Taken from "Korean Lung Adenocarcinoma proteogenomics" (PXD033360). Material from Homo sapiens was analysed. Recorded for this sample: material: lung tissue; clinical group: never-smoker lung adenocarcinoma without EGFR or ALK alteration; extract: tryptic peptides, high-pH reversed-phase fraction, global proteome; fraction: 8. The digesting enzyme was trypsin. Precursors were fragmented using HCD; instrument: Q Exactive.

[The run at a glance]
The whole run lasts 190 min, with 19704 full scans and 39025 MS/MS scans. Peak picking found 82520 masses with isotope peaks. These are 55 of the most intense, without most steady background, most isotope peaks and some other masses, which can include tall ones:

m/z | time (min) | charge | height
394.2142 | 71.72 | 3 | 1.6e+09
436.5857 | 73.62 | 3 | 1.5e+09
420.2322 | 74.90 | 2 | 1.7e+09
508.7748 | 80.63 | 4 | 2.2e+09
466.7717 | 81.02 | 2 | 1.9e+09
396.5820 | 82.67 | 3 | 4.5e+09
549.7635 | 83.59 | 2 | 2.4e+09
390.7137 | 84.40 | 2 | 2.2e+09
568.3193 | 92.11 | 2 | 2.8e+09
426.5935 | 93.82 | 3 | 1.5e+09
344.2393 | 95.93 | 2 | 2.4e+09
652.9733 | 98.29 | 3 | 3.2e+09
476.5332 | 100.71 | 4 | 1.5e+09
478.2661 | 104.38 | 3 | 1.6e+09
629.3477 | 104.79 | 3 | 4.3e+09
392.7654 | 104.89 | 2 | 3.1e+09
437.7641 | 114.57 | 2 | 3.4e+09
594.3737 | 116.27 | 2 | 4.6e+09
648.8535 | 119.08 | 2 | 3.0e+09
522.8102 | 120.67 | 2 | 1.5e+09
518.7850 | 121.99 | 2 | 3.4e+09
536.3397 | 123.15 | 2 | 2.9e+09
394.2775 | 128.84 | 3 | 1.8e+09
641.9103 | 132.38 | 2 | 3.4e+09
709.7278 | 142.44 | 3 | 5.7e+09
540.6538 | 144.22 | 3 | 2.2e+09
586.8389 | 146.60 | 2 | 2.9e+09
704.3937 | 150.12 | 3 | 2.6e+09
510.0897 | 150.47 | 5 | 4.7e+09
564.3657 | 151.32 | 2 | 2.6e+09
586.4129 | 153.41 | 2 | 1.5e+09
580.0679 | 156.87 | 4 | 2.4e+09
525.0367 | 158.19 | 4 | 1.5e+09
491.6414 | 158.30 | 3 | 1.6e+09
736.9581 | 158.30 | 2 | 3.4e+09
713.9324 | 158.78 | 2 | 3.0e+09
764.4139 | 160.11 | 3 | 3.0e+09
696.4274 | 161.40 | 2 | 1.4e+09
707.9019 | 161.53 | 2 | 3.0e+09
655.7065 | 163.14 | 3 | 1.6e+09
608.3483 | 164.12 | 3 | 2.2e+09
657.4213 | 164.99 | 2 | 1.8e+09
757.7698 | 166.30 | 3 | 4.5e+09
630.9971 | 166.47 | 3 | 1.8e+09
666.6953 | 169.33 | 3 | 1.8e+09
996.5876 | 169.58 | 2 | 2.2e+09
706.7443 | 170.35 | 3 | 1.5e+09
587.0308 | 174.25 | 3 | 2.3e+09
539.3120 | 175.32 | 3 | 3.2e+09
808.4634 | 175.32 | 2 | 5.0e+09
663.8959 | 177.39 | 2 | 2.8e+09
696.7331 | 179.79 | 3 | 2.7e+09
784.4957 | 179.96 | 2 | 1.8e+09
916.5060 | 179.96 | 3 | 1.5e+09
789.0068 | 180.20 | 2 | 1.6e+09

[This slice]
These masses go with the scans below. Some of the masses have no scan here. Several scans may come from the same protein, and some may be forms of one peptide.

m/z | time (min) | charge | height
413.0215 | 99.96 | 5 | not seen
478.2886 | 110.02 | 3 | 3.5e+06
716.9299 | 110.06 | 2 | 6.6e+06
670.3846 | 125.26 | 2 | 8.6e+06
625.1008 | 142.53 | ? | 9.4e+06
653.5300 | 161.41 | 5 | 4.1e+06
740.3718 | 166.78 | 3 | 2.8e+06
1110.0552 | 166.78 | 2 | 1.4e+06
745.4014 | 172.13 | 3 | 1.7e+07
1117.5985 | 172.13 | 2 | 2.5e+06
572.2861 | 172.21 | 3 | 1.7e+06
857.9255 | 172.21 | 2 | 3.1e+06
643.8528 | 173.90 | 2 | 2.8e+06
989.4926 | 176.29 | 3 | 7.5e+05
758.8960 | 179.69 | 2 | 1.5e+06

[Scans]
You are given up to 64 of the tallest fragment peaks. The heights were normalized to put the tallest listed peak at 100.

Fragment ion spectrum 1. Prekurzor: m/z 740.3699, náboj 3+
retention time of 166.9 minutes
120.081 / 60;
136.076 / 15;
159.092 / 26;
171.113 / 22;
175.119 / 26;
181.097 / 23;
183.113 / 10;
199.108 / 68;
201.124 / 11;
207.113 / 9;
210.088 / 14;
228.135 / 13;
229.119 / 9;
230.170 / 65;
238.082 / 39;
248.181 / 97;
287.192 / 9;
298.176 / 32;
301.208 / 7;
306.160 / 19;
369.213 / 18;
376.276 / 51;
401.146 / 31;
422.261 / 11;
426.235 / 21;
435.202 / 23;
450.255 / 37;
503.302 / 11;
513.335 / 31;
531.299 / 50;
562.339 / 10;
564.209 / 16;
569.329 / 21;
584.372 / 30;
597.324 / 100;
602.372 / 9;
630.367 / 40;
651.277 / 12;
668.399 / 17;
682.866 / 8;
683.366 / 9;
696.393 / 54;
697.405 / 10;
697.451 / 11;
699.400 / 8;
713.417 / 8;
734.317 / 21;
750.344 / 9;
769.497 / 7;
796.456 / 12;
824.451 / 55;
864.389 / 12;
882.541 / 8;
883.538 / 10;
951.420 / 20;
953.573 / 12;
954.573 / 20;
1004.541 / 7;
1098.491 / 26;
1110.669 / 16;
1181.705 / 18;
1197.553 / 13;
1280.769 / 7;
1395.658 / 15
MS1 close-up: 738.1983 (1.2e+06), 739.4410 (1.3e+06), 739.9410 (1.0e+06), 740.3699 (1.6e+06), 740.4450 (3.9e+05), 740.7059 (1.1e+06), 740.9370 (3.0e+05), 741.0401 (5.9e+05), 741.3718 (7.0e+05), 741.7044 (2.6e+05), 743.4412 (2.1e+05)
Identified fragments:
  120.081 imm F
  136.076 imm Y
  175.119 y1
  230.170 cleaved tag
  287.192 b1
  298.176 int. PTV
  306.160 y2
  422.261 a2
  426.235 int. VQPT
  435.202 y3
  450.255 b2
  569.329 a3
  597.324 b3
  651.277 y5
  668.399 a4
  696.393 b4
  750.344 y6
  796.456 a5
  824.451 b5
  864.389 y7
  951.420 y8
  1004.541 b7-H2O
  1098.491 y9
  1197.553 y10
  1395.658 y12
Peptide call: [+229.1629]-GYFVQPTVFSNVTDEMR, secure

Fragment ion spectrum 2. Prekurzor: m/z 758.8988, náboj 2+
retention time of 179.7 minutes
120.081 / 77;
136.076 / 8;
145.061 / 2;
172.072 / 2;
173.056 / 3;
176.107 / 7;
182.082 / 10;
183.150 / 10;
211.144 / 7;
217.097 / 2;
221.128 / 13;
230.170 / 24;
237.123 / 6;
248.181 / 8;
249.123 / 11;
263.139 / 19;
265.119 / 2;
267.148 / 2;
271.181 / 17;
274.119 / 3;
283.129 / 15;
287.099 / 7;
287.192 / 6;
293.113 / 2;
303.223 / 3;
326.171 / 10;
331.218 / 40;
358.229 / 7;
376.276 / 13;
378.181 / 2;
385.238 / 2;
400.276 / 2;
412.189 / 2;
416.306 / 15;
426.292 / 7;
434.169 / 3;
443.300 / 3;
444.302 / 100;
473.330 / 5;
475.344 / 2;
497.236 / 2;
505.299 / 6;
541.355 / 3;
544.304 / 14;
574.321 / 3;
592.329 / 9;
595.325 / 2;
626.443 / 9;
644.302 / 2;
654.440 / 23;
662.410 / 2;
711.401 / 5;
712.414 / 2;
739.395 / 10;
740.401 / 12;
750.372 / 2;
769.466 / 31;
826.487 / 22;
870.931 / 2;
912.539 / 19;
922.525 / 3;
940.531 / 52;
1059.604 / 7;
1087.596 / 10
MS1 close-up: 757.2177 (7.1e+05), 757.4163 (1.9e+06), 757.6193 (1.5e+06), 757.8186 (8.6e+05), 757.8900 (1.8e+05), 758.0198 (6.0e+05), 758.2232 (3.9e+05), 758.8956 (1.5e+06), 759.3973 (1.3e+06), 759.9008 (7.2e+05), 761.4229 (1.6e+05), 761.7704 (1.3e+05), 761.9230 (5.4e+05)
Identified fragments:
  120.081 imm F
  136.076 imm Y
  145.061 int. DG-CO
  172.072 int. GN
  173.056 int. DG
  182.082 y1
  183.150 int. IP-CO
  211.144 int. IP
  221.128 int. FT-CO
  230.170 cleaved tag
  249.123 int. FT
  265.119 y2-H2O
  283.129 y2
  287.099 int. DGN
  303.223 a1
  326.171 int. PID
  331.218 b1
  412.189 y3-H2O
  416.306 a2
  426.292 b2-H2O
  434.169 int. DGNF
  444.302 b2
  497.236 int. PIDGN
  541.355 b3
  626.443 a4
  644.302 int. PIDGNF
  654.440 b4
  769.466 b5
  826.487 b6
  912.539 a7
  922.525 b7-H2O
  940.531 b7
  1059.604 a8
  1087.596 b8
Peptide call: [+229.1629]-TIPIDGNFFTY, secure

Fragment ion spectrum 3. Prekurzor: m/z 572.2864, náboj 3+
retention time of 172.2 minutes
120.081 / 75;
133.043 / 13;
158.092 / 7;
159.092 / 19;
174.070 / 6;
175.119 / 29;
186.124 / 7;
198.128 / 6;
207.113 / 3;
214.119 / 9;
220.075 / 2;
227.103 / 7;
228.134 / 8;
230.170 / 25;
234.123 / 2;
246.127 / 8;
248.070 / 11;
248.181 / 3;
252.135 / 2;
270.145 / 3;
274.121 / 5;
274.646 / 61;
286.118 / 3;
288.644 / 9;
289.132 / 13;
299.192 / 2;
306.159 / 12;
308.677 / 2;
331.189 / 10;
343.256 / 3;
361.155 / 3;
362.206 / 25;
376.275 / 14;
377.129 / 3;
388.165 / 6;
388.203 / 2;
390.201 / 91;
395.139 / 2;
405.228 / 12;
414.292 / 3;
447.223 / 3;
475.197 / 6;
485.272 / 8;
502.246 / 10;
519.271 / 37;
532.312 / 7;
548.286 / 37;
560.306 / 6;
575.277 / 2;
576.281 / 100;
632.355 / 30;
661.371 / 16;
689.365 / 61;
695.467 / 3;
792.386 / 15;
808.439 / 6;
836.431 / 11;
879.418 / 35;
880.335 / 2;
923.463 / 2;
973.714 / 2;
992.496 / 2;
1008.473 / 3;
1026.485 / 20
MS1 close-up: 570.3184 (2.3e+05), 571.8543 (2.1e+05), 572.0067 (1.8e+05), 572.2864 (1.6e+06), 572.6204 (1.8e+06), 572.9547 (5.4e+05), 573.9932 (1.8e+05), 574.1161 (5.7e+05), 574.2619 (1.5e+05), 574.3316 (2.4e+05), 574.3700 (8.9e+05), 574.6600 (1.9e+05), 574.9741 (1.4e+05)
Identified fragments:
  120.081 imm F
  133.043 imm C(cam)
  158.092 y1-NH3
  159.092 imm W
  175.119 y1
  186.124 int. NV-CO
  214.119 int. NV
  220.075 int. SC[+57.0215]-CO
  228.134 int. LN
  230.170 cleaved tag
  246.127 int. C[+57.0215]L-CO
  248.070 int. SC[+57.0215]
  274.121 int. C[+57.0215]L
  289.132 y2-NH3
  306.159 y2
  361.155 int. SC[+57.0215]L
  362.206 a1
  377.129 int. FSC[+57.0215]-H2O
  388.165 int. C[+57.0215]LN
  388.203 y3-NH3
  390.201 b1
  395.139 int. FSC[+57.0215]
  405.228 y3
  475.197 int. SC[+57.0215]LN
  502.246 y4-NH3
  519.271 y4
  548.286 a2
  576.281 b2
  632.355 y5
  661.371 a3
  689.365 b3
  792.386 y6
  808.439 a4
  836.431 b4
  879.418 y7
  923.463 b5
  1008.473 y8-H2O
  1026.485 y8
Peptide call: [+229.1629]-C[+57.0215]WIFSC[+57.0215]LNVMR, secure

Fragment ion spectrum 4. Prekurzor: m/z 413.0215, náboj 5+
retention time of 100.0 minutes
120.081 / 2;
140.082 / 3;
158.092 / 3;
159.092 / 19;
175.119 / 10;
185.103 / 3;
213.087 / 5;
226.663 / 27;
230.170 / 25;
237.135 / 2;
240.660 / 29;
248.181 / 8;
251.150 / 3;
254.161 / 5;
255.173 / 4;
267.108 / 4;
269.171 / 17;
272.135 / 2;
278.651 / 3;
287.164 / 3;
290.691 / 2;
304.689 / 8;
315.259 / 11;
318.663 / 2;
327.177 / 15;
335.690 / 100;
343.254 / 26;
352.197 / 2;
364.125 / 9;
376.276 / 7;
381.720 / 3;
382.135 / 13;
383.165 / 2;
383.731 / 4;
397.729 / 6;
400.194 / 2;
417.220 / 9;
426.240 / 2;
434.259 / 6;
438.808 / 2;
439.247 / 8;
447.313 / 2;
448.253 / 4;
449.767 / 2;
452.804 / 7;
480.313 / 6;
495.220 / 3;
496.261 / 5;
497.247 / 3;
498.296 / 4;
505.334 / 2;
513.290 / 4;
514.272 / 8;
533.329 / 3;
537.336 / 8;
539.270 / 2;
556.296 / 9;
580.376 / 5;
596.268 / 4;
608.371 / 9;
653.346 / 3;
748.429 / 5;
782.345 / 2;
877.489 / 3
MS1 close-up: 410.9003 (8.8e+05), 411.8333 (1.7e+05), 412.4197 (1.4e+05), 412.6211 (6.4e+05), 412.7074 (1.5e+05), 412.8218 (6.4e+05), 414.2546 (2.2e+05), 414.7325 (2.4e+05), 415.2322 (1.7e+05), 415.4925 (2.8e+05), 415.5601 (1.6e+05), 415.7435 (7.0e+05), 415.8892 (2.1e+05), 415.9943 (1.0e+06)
Identified fragments:
  158.092 y1-NH3
  159.092 imm W
  175.119 y1
  213.087 int. DP
  230.170 cleaved tag
  240.660 b2++
  251.150 int. LH
  254.161 int. PR
  267.108 int. HE
  269.171 b3++
  272.135 y2-NH3
  278.651 y4-NH3++
  287.164 y4++
  304.689 b4++
  315.259 a1
  327.177 y5-NH3++
  335.690 y5++
  343.254 b1
  352.197 int. TLH
  364.125 int. HED-H2O
  382.135 int. HED
  397.729 b5++
  400.194 y3-NH3
  417.220 y3
  439.247 b6-H2O++
  448.253 b6++
  480.313 b2
  495.220 int. LHED
  496.261 b11+++
  497.247 int. DPRQ
  537.336 b3
  556.296 y4-NH3
  580.376 a4
  608.371 b4
  653.346 y5-NH3
  877.489 b6-H2O
Peptide call: [+229.1629]-LHGAWTLHEDPRQNR with an M+2 precursor, secure

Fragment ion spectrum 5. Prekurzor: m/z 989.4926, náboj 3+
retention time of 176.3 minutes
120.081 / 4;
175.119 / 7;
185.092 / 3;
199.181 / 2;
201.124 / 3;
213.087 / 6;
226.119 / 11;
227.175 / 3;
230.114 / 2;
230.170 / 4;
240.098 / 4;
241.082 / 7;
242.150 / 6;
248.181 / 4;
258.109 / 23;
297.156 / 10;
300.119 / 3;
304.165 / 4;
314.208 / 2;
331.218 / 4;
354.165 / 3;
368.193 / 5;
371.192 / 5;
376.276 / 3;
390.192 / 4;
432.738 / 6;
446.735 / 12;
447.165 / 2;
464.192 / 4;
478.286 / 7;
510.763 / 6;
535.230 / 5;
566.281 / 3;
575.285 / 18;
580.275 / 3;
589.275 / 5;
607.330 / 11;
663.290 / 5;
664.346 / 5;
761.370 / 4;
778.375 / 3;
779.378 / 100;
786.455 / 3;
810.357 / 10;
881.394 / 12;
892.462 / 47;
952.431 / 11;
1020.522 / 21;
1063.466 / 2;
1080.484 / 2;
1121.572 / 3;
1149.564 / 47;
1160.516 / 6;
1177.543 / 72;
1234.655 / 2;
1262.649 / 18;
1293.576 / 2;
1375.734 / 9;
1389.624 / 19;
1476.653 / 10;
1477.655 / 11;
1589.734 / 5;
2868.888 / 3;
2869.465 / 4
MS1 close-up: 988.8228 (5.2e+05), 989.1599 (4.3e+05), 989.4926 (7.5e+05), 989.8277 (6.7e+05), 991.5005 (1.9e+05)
Identified fragments:
  120.081 imm F
  175.119 y1
  185.092 int. SP
  199.181 int. LL-CO
  201.124 int. IS
  213.087 int. PD
  226.119 int. PQ
  227.175 int. LL
  230.114 int. QE-CO
  230.170 cleaved tag
  240.098 int. QE-H2O
  242.150 int. IQ
  258.109 int. QE
  297.156 int. PQA
  300.119 int. SPD
  304.165 y2
  314.208 int. LIS
  331.218 b1
  368.193 int. PQAA
  371.192 int. IQE
  447.165 y3-NH3
  464.192 y3
  478.286 b2
  535.230 y4
  580.275 y10-H2O++
  589.275 y10++
  607.330 b3
  663.290 y5
  664.346 b4
  761.370 b5-H2O
  779.378 b5
  810.357 y6
  881.394 y7
  892.462 b6
  952.431 y8
  1020.522 b7
  1063.466 y9-NH3
  1080.484 y9
  1121.572 a8
  1149.564 b8
  1160.516 y10-NH3
  1177.543 y10
  1234.655 a9
  1262.649 b9
  1375.734 b10
  1389.624 y12
  1476.653 y13
  1477.655 y13 iso1
  1589.734 y14
Peptide call: [+229.1629]-TFEGDIQELLISPDPQAAFQAC[+57.0215]ER with an M+2 precursor, secure

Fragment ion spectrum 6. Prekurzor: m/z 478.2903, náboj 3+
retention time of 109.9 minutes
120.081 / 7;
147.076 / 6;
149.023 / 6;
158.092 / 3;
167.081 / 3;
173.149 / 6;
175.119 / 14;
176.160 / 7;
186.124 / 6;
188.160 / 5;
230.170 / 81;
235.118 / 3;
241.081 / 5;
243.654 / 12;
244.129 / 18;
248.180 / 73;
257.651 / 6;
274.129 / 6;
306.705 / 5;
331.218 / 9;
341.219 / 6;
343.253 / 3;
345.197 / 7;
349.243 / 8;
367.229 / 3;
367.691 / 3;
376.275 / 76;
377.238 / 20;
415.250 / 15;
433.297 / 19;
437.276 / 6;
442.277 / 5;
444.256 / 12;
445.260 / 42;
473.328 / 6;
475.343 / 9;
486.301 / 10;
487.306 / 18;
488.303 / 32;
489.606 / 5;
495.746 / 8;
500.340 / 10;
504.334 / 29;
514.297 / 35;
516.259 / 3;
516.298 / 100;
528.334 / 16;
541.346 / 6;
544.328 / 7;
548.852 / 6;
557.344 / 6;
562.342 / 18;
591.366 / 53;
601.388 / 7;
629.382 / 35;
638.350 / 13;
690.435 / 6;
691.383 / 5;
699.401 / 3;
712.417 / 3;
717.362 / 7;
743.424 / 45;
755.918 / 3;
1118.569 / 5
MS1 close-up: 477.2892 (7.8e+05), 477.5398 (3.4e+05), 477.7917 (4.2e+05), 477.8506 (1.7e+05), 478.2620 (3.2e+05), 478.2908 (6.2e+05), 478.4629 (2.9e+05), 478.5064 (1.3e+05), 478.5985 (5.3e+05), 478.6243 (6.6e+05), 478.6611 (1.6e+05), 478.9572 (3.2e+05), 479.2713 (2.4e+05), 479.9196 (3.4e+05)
Identified fragments:
  230.170 cleaved tag
  331.218 b1
  376.275 y1
  445.260 b2
  487.306 y2-NH3
  488.303 a3
  504.334 y2
  516.298 b3
  591.366 y3
  601.388 a4
  629.382 b4
  690.435 y4
  743.424 b5
Peptide call: [+229.1629]-TNALNVSQK[+229.1629], secure

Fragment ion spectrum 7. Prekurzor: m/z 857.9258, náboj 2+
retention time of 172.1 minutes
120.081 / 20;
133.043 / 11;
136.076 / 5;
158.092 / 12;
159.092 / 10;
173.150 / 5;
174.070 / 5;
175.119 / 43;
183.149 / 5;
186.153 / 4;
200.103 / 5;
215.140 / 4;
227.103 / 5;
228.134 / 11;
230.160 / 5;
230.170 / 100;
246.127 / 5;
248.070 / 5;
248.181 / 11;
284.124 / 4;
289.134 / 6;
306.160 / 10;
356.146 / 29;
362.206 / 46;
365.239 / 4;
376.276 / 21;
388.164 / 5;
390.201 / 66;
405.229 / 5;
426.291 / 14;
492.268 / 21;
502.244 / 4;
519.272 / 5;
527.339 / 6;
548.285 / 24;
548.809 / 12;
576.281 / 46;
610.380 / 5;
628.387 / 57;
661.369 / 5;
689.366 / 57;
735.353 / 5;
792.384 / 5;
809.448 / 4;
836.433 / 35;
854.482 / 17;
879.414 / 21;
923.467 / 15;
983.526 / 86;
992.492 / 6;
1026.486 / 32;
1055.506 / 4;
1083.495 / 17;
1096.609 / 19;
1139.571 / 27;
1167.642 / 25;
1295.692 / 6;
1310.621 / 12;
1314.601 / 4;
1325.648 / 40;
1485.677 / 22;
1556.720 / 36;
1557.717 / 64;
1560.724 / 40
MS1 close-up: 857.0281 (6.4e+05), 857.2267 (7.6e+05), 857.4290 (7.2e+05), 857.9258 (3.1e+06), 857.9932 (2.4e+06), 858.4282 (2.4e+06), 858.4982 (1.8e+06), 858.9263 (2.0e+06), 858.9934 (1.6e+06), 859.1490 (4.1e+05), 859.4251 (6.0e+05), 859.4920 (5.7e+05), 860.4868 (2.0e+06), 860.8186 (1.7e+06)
The same neutral mass as scan 3, in a different charge state and at about the same time. Recurring here: that scan's b5, y1, y2, y3, y4, y6, y7 and y8.
Identified fragments:
  120.081 imm F
  133.043 imm C(cam)
  158.092 y1-NH3
  159.092 imm W
  175.119 y1
  228.134 int. LN
  230.170 cleaved tag
  248.070 int. SC[+57.0215]
  289.134 y2-NH3
  306.160 y2
  362.206 a1
  388.164 int. C[+57.0215]LN
  390.201 b1
  405.229 y3
  502.244 y4-NH3
  519.272 y4
  548.285 a2
  576.281 b2
  661.369 a3
  689.366 b3
  792.384 y6
  836.433 b4
  879.414 y7
  923.467 b5
  1026.486 y8
  1055.506 a6
  1083.495 b6
  1139.571 y9
  1310.621 b8
  1325.648 y10
Peptide call: [+229.1629]-C[+57.0215]WIFSC[+57.0215]LNVMR, secure

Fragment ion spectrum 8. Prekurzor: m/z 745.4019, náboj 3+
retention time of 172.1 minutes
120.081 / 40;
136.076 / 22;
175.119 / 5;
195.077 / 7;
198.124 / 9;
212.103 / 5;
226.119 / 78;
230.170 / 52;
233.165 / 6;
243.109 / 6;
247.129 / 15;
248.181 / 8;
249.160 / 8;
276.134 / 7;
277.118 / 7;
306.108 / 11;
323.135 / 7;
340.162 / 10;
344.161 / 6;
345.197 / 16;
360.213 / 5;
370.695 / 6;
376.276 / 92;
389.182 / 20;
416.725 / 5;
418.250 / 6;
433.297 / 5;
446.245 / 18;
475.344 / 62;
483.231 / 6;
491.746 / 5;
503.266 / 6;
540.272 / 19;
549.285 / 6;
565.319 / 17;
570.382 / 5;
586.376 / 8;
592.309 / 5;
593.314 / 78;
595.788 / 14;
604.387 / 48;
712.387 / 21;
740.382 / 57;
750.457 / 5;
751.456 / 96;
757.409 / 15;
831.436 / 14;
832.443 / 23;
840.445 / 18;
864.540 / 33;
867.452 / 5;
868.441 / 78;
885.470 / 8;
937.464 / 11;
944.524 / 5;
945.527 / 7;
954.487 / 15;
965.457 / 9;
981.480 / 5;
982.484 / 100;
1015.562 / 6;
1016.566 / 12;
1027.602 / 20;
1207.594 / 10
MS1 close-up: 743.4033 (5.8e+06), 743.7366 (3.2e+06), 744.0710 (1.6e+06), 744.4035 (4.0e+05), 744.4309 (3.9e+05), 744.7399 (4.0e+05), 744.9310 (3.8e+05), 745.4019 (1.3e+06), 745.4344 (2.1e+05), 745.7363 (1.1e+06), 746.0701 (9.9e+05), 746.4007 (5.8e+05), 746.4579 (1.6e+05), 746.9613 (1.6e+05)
Identified fragments:
  120.081 imm F
  136.076 imm Y
  198.124 int. PQ-CO
  212.103 int. NP
  226.119 int. PQ
  230.170 cleaved tag
  243.109 int. QN
  276.134 int. FQ
  277.118 int. FE
  340.162 int. QNP
  345.197 b1
  376.276 y1
  389.182 int. PQY
  418.250 a2
  446.245 b2
  475.344 y2
  565.319 a3
  586.376 y3-H2O
  593.314 b3
  604.387 y3
  712.387 a4
  740.382 b4
  751.456 y4
  840.445 a5
  864.540 y5
  868.441 b5
  954.487 a6
  965.457 b6-NH3
  982.484 b6
  1027.602 y6
  1207.594 b8
Peptide call: [+229.1629]-DTFFQNPQYIFEVK[+229.1629], secure

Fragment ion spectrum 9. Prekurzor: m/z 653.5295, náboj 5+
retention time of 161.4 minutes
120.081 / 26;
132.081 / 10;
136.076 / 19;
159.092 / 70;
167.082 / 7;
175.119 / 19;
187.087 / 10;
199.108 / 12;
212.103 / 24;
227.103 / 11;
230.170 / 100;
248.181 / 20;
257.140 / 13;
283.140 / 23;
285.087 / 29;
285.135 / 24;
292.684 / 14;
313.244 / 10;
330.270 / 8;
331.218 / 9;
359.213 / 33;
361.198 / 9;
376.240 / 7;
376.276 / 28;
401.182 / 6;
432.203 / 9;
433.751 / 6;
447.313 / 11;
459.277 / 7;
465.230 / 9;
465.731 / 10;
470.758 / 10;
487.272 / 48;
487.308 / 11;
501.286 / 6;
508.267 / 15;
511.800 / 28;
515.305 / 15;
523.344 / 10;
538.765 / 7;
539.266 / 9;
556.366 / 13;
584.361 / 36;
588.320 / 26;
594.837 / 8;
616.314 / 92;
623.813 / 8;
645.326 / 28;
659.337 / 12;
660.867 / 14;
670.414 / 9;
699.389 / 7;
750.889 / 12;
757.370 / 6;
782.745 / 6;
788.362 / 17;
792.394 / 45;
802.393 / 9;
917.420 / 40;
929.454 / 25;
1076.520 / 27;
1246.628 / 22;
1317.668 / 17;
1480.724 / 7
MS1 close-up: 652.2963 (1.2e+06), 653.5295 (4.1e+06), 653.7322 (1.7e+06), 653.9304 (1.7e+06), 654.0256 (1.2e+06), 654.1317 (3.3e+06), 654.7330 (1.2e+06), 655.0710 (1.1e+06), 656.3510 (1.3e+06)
Identified fragments:
  120.081 imm F
  136.076 imm Y
  159.092 imm W
  175.119 y1
  199.108 int. PE-CO
  212.103 int. PN
  227.103 int. PE
  230.170 cleaved tag
  257.140 int. FH-CO
  283.140 int. PNA
  285.135 int. FH
  331.218 a1
  359.213 b1
  361.198 y2
  432.203 int. FHF
  459.277 a2
  465.230 y6++
  465.731 y6++ iso1
  487.272 b2
  487.308 int. EK[+229.1629]
  508.267 y3
  538.765 y7++
  539.266 y7++ iso1
  584.361 int. PEK[+229.1629]
  588.320 a3
  616.314 b3
  623.813 y9++
  645.326 y4
  659.337 y10++
  699.389 int. DPEK[+229.1629]
  750.889 b8++
  782.745 y17+++
  792.394 y5
  802.393 b4
  917.420 b5
  929.454 y6
  1076.520 y7
  1246.628 y9
  1317.668 y10
  1480.724 y11
Peptide call: [+229.1629]-EQEWDPEK[+229.1629]PNAYAGIFHFHFWR with an M+1 precursor, favoured / [+229.1629]-EQEWDPEK[+229.1629]PN[+0.9840]AYAGIFHFHFWR, outside chance
The 1 Da shift has two readings: isotope or deamidation.

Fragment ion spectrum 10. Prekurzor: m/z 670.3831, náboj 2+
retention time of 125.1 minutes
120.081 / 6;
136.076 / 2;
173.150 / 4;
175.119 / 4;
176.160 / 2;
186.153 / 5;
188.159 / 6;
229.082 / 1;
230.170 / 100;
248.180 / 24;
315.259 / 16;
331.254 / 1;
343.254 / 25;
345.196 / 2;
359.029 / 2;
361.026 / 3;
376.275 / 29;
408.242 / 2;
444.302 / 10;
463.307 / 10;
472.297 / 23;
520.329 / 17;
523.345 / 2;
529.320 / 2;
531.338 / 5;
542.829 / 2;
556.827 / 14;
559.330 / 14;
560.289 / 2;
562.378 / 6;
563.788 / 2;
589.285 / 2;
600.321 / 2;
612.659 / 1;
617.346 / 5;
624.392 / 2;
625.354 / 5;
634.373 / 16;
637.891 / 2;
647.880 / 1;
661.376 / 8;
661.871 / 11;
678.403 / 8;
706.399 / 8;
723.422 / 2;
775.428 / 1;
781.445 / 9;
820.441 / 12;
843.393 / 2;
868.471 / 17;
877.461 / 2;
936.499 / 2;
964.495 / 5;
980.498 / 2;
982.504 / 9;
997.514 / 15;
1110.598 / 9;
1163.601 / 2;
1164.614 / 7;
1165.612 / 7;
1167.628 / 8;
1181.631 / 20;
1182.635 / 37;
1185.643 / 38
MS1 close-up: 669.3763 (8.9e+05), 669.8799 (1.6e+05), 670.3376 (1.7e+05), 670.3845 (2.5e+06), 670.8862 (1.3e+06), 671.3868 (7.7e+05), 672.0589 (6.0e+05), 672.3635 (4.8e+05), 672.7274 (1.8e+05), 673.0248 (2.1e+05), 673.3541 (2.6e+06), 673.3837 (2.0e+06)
Identified fragments:
  120.081 imm F
  230.170 cleaved tag
  315.259 a1
  343.254 b1
  376.275 y1
  444.302 a2
  463.307 y2
  472.297 b2
  520.329 y3
  531.338 a3
  559.330 b3
  617.346 y4-NH3
  634.373 y4
  661.376 precursor-H2O++
  661.871 precursor-NH3++
  678.403 a4
  706.399 b4
  781.445 y5
  820.441 b5
  868.471 y6
  877.461 b6
  936.499 a7
  964.495 b7
  997.514 y7
Peptide call: [+229.1629]-LESFNGSK[+229.1629], secure

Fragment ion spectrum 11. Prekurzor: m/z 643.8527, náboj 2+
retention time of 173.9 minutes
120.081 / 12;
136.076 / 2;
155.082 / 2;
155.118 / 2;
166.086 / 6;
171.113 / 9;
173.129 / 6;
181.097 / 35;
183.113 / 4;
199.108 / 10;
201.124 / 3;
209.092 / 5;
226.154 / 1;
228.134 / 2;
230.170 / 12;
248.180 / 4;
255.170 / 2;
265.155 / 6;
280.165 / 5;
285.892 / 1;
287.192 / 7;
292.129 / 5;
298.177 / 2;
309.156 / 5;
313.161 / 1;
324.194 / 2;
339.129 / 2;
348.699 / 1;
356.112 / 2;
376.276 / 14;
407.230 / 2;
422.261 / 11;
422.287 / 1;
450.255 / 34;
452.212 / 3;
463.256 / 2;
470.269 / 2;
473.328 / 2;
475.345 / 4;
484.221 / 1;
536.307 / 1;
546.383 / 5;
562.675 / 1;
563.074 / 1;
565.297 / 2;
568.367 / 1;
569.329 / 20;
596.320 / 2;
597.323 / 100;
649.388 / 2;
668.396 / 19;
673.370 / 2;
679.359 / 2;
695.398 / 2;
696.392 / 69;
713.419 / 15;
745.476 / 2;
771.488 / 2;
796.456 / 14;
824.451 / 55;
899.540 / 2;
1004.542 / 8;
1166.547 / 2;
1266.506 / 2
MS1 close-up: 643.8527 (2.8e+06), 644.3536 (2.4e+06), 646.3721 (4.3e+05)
Against scan 1, the neutral mass is about 932.40 Da lighter. The peaks in common include scan 1's b1, b2, b3, b4 and b5. Moved by the same mass: scan 1's y10 to 265.155 (y2 here), y12 to 463.256 (y4 here).
Identified fragments:
  120.081 imm F
  136.076 imm Y
  166.086 y1
  171.113 int. PT-CO
  173.129 int. TV-CO
  181.097 int. PT-H2O
  183.113 int. TV-H2O
  199.108 int. PT
  201.124 int. TV
  228.134 int. VQ
  230.170 cleaved tag
  265.155 y2
  280.165 int. PTV-H2O
  287.192 b1
  298.177 int. PTV
  422.261 a2
  450.255 b2
  463.256 y4
  569.329 a3
  597.323 b3
  668.396 a4
  696.392 b4
  796.456 a5
  824.451 b5
  1004.542 b7-H2O
Peptide call: [+229.1629]-GYFVQPTVF, secure

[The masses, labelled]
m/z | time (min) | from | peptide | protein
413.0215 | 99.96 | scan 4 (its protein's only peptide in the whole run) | [+229.1629]-LHGAWTLHEDPRQNR with an M+2 precursor | CAPN5 (rests on one peptide)
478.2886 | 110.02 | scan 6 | [+229.1629]-TNALNVSQK[+229.1629] | BABAM1
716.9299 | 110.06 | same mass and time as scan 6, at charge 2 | [+229.1629]-TNALNVSQK[+229.1629] | BABAM1
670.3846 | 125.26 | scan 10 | [+229.1629]-LESFNGSK[+229.1629] | BABAM1
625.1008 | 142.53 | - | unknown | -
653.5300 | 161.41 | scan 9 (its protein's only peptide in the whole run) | [+229.1629]-EQEWDPEK[+229.1629]PNAYAGIFHFHFWR with an M+1 precursor (uncertain) | CAPN5 (rests on one peptide)
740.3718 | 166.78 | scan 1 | [+229.1629]-GYFVQPTVFSNVTDEMR | ALDH1A1
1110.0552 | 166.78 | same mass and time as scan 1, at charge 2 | [+229.1629]-GYFVQPTVFSNVTDEMR | ALDH1A1
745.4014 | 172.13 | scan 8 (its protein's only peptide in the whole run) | [+229.1629]-DTFFQNPQYIFEVK[+229.1629] | CAPN5 (rests on one peptide)
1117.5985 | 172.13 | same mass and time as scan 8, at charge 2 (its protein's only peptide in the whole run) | [+229.1629]-DTFFQNPQYIFEVK[+229.1629] | CAPN5 (rests on one peptide)
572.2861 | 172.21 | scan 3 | [+229.1629]-C[+57.0215]WIFSC[+57.0215]LNVMR | BLMH
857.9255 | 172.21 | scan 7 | [+229.1629]-C[+57.0215]WIFSC[+57.0215]LNVMR | BLMH
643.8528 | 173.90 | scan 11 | [+229.1629]-GYFVQPTVF | ALDH1A1
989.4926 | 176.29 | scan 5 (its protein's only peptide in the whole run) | [+229.1629]-TFEGDIQELLISPDPQAAFQAC[+57.0215]ER with an M+2 precursor | COL5A3 (rests on one peptide)
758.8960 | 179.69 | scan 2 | [+229.1629]-TIPIDGNFFTY | ALDH1A1

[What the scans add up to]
- Scans 1, 2 and 11: 3 peptides of Aldehyde dehydrogenase 1A1 (ALDH1A1, P00352). These scans cover residues 144-154 and 379-395 of its 501 residues.
- Scans 4, 8 and 9: 3 peptides of Calpain-5 (CAPN5, O15484). These scans cover residues 106-127, 359-373 and 382-395 of its 640 residues.
- Scans 6 and 10: 2 peptides of BRISC and BRCA1-A complex member 1 (BABAM1, Q9NWV8). These scans cover residues 110-126 of its 329 residues.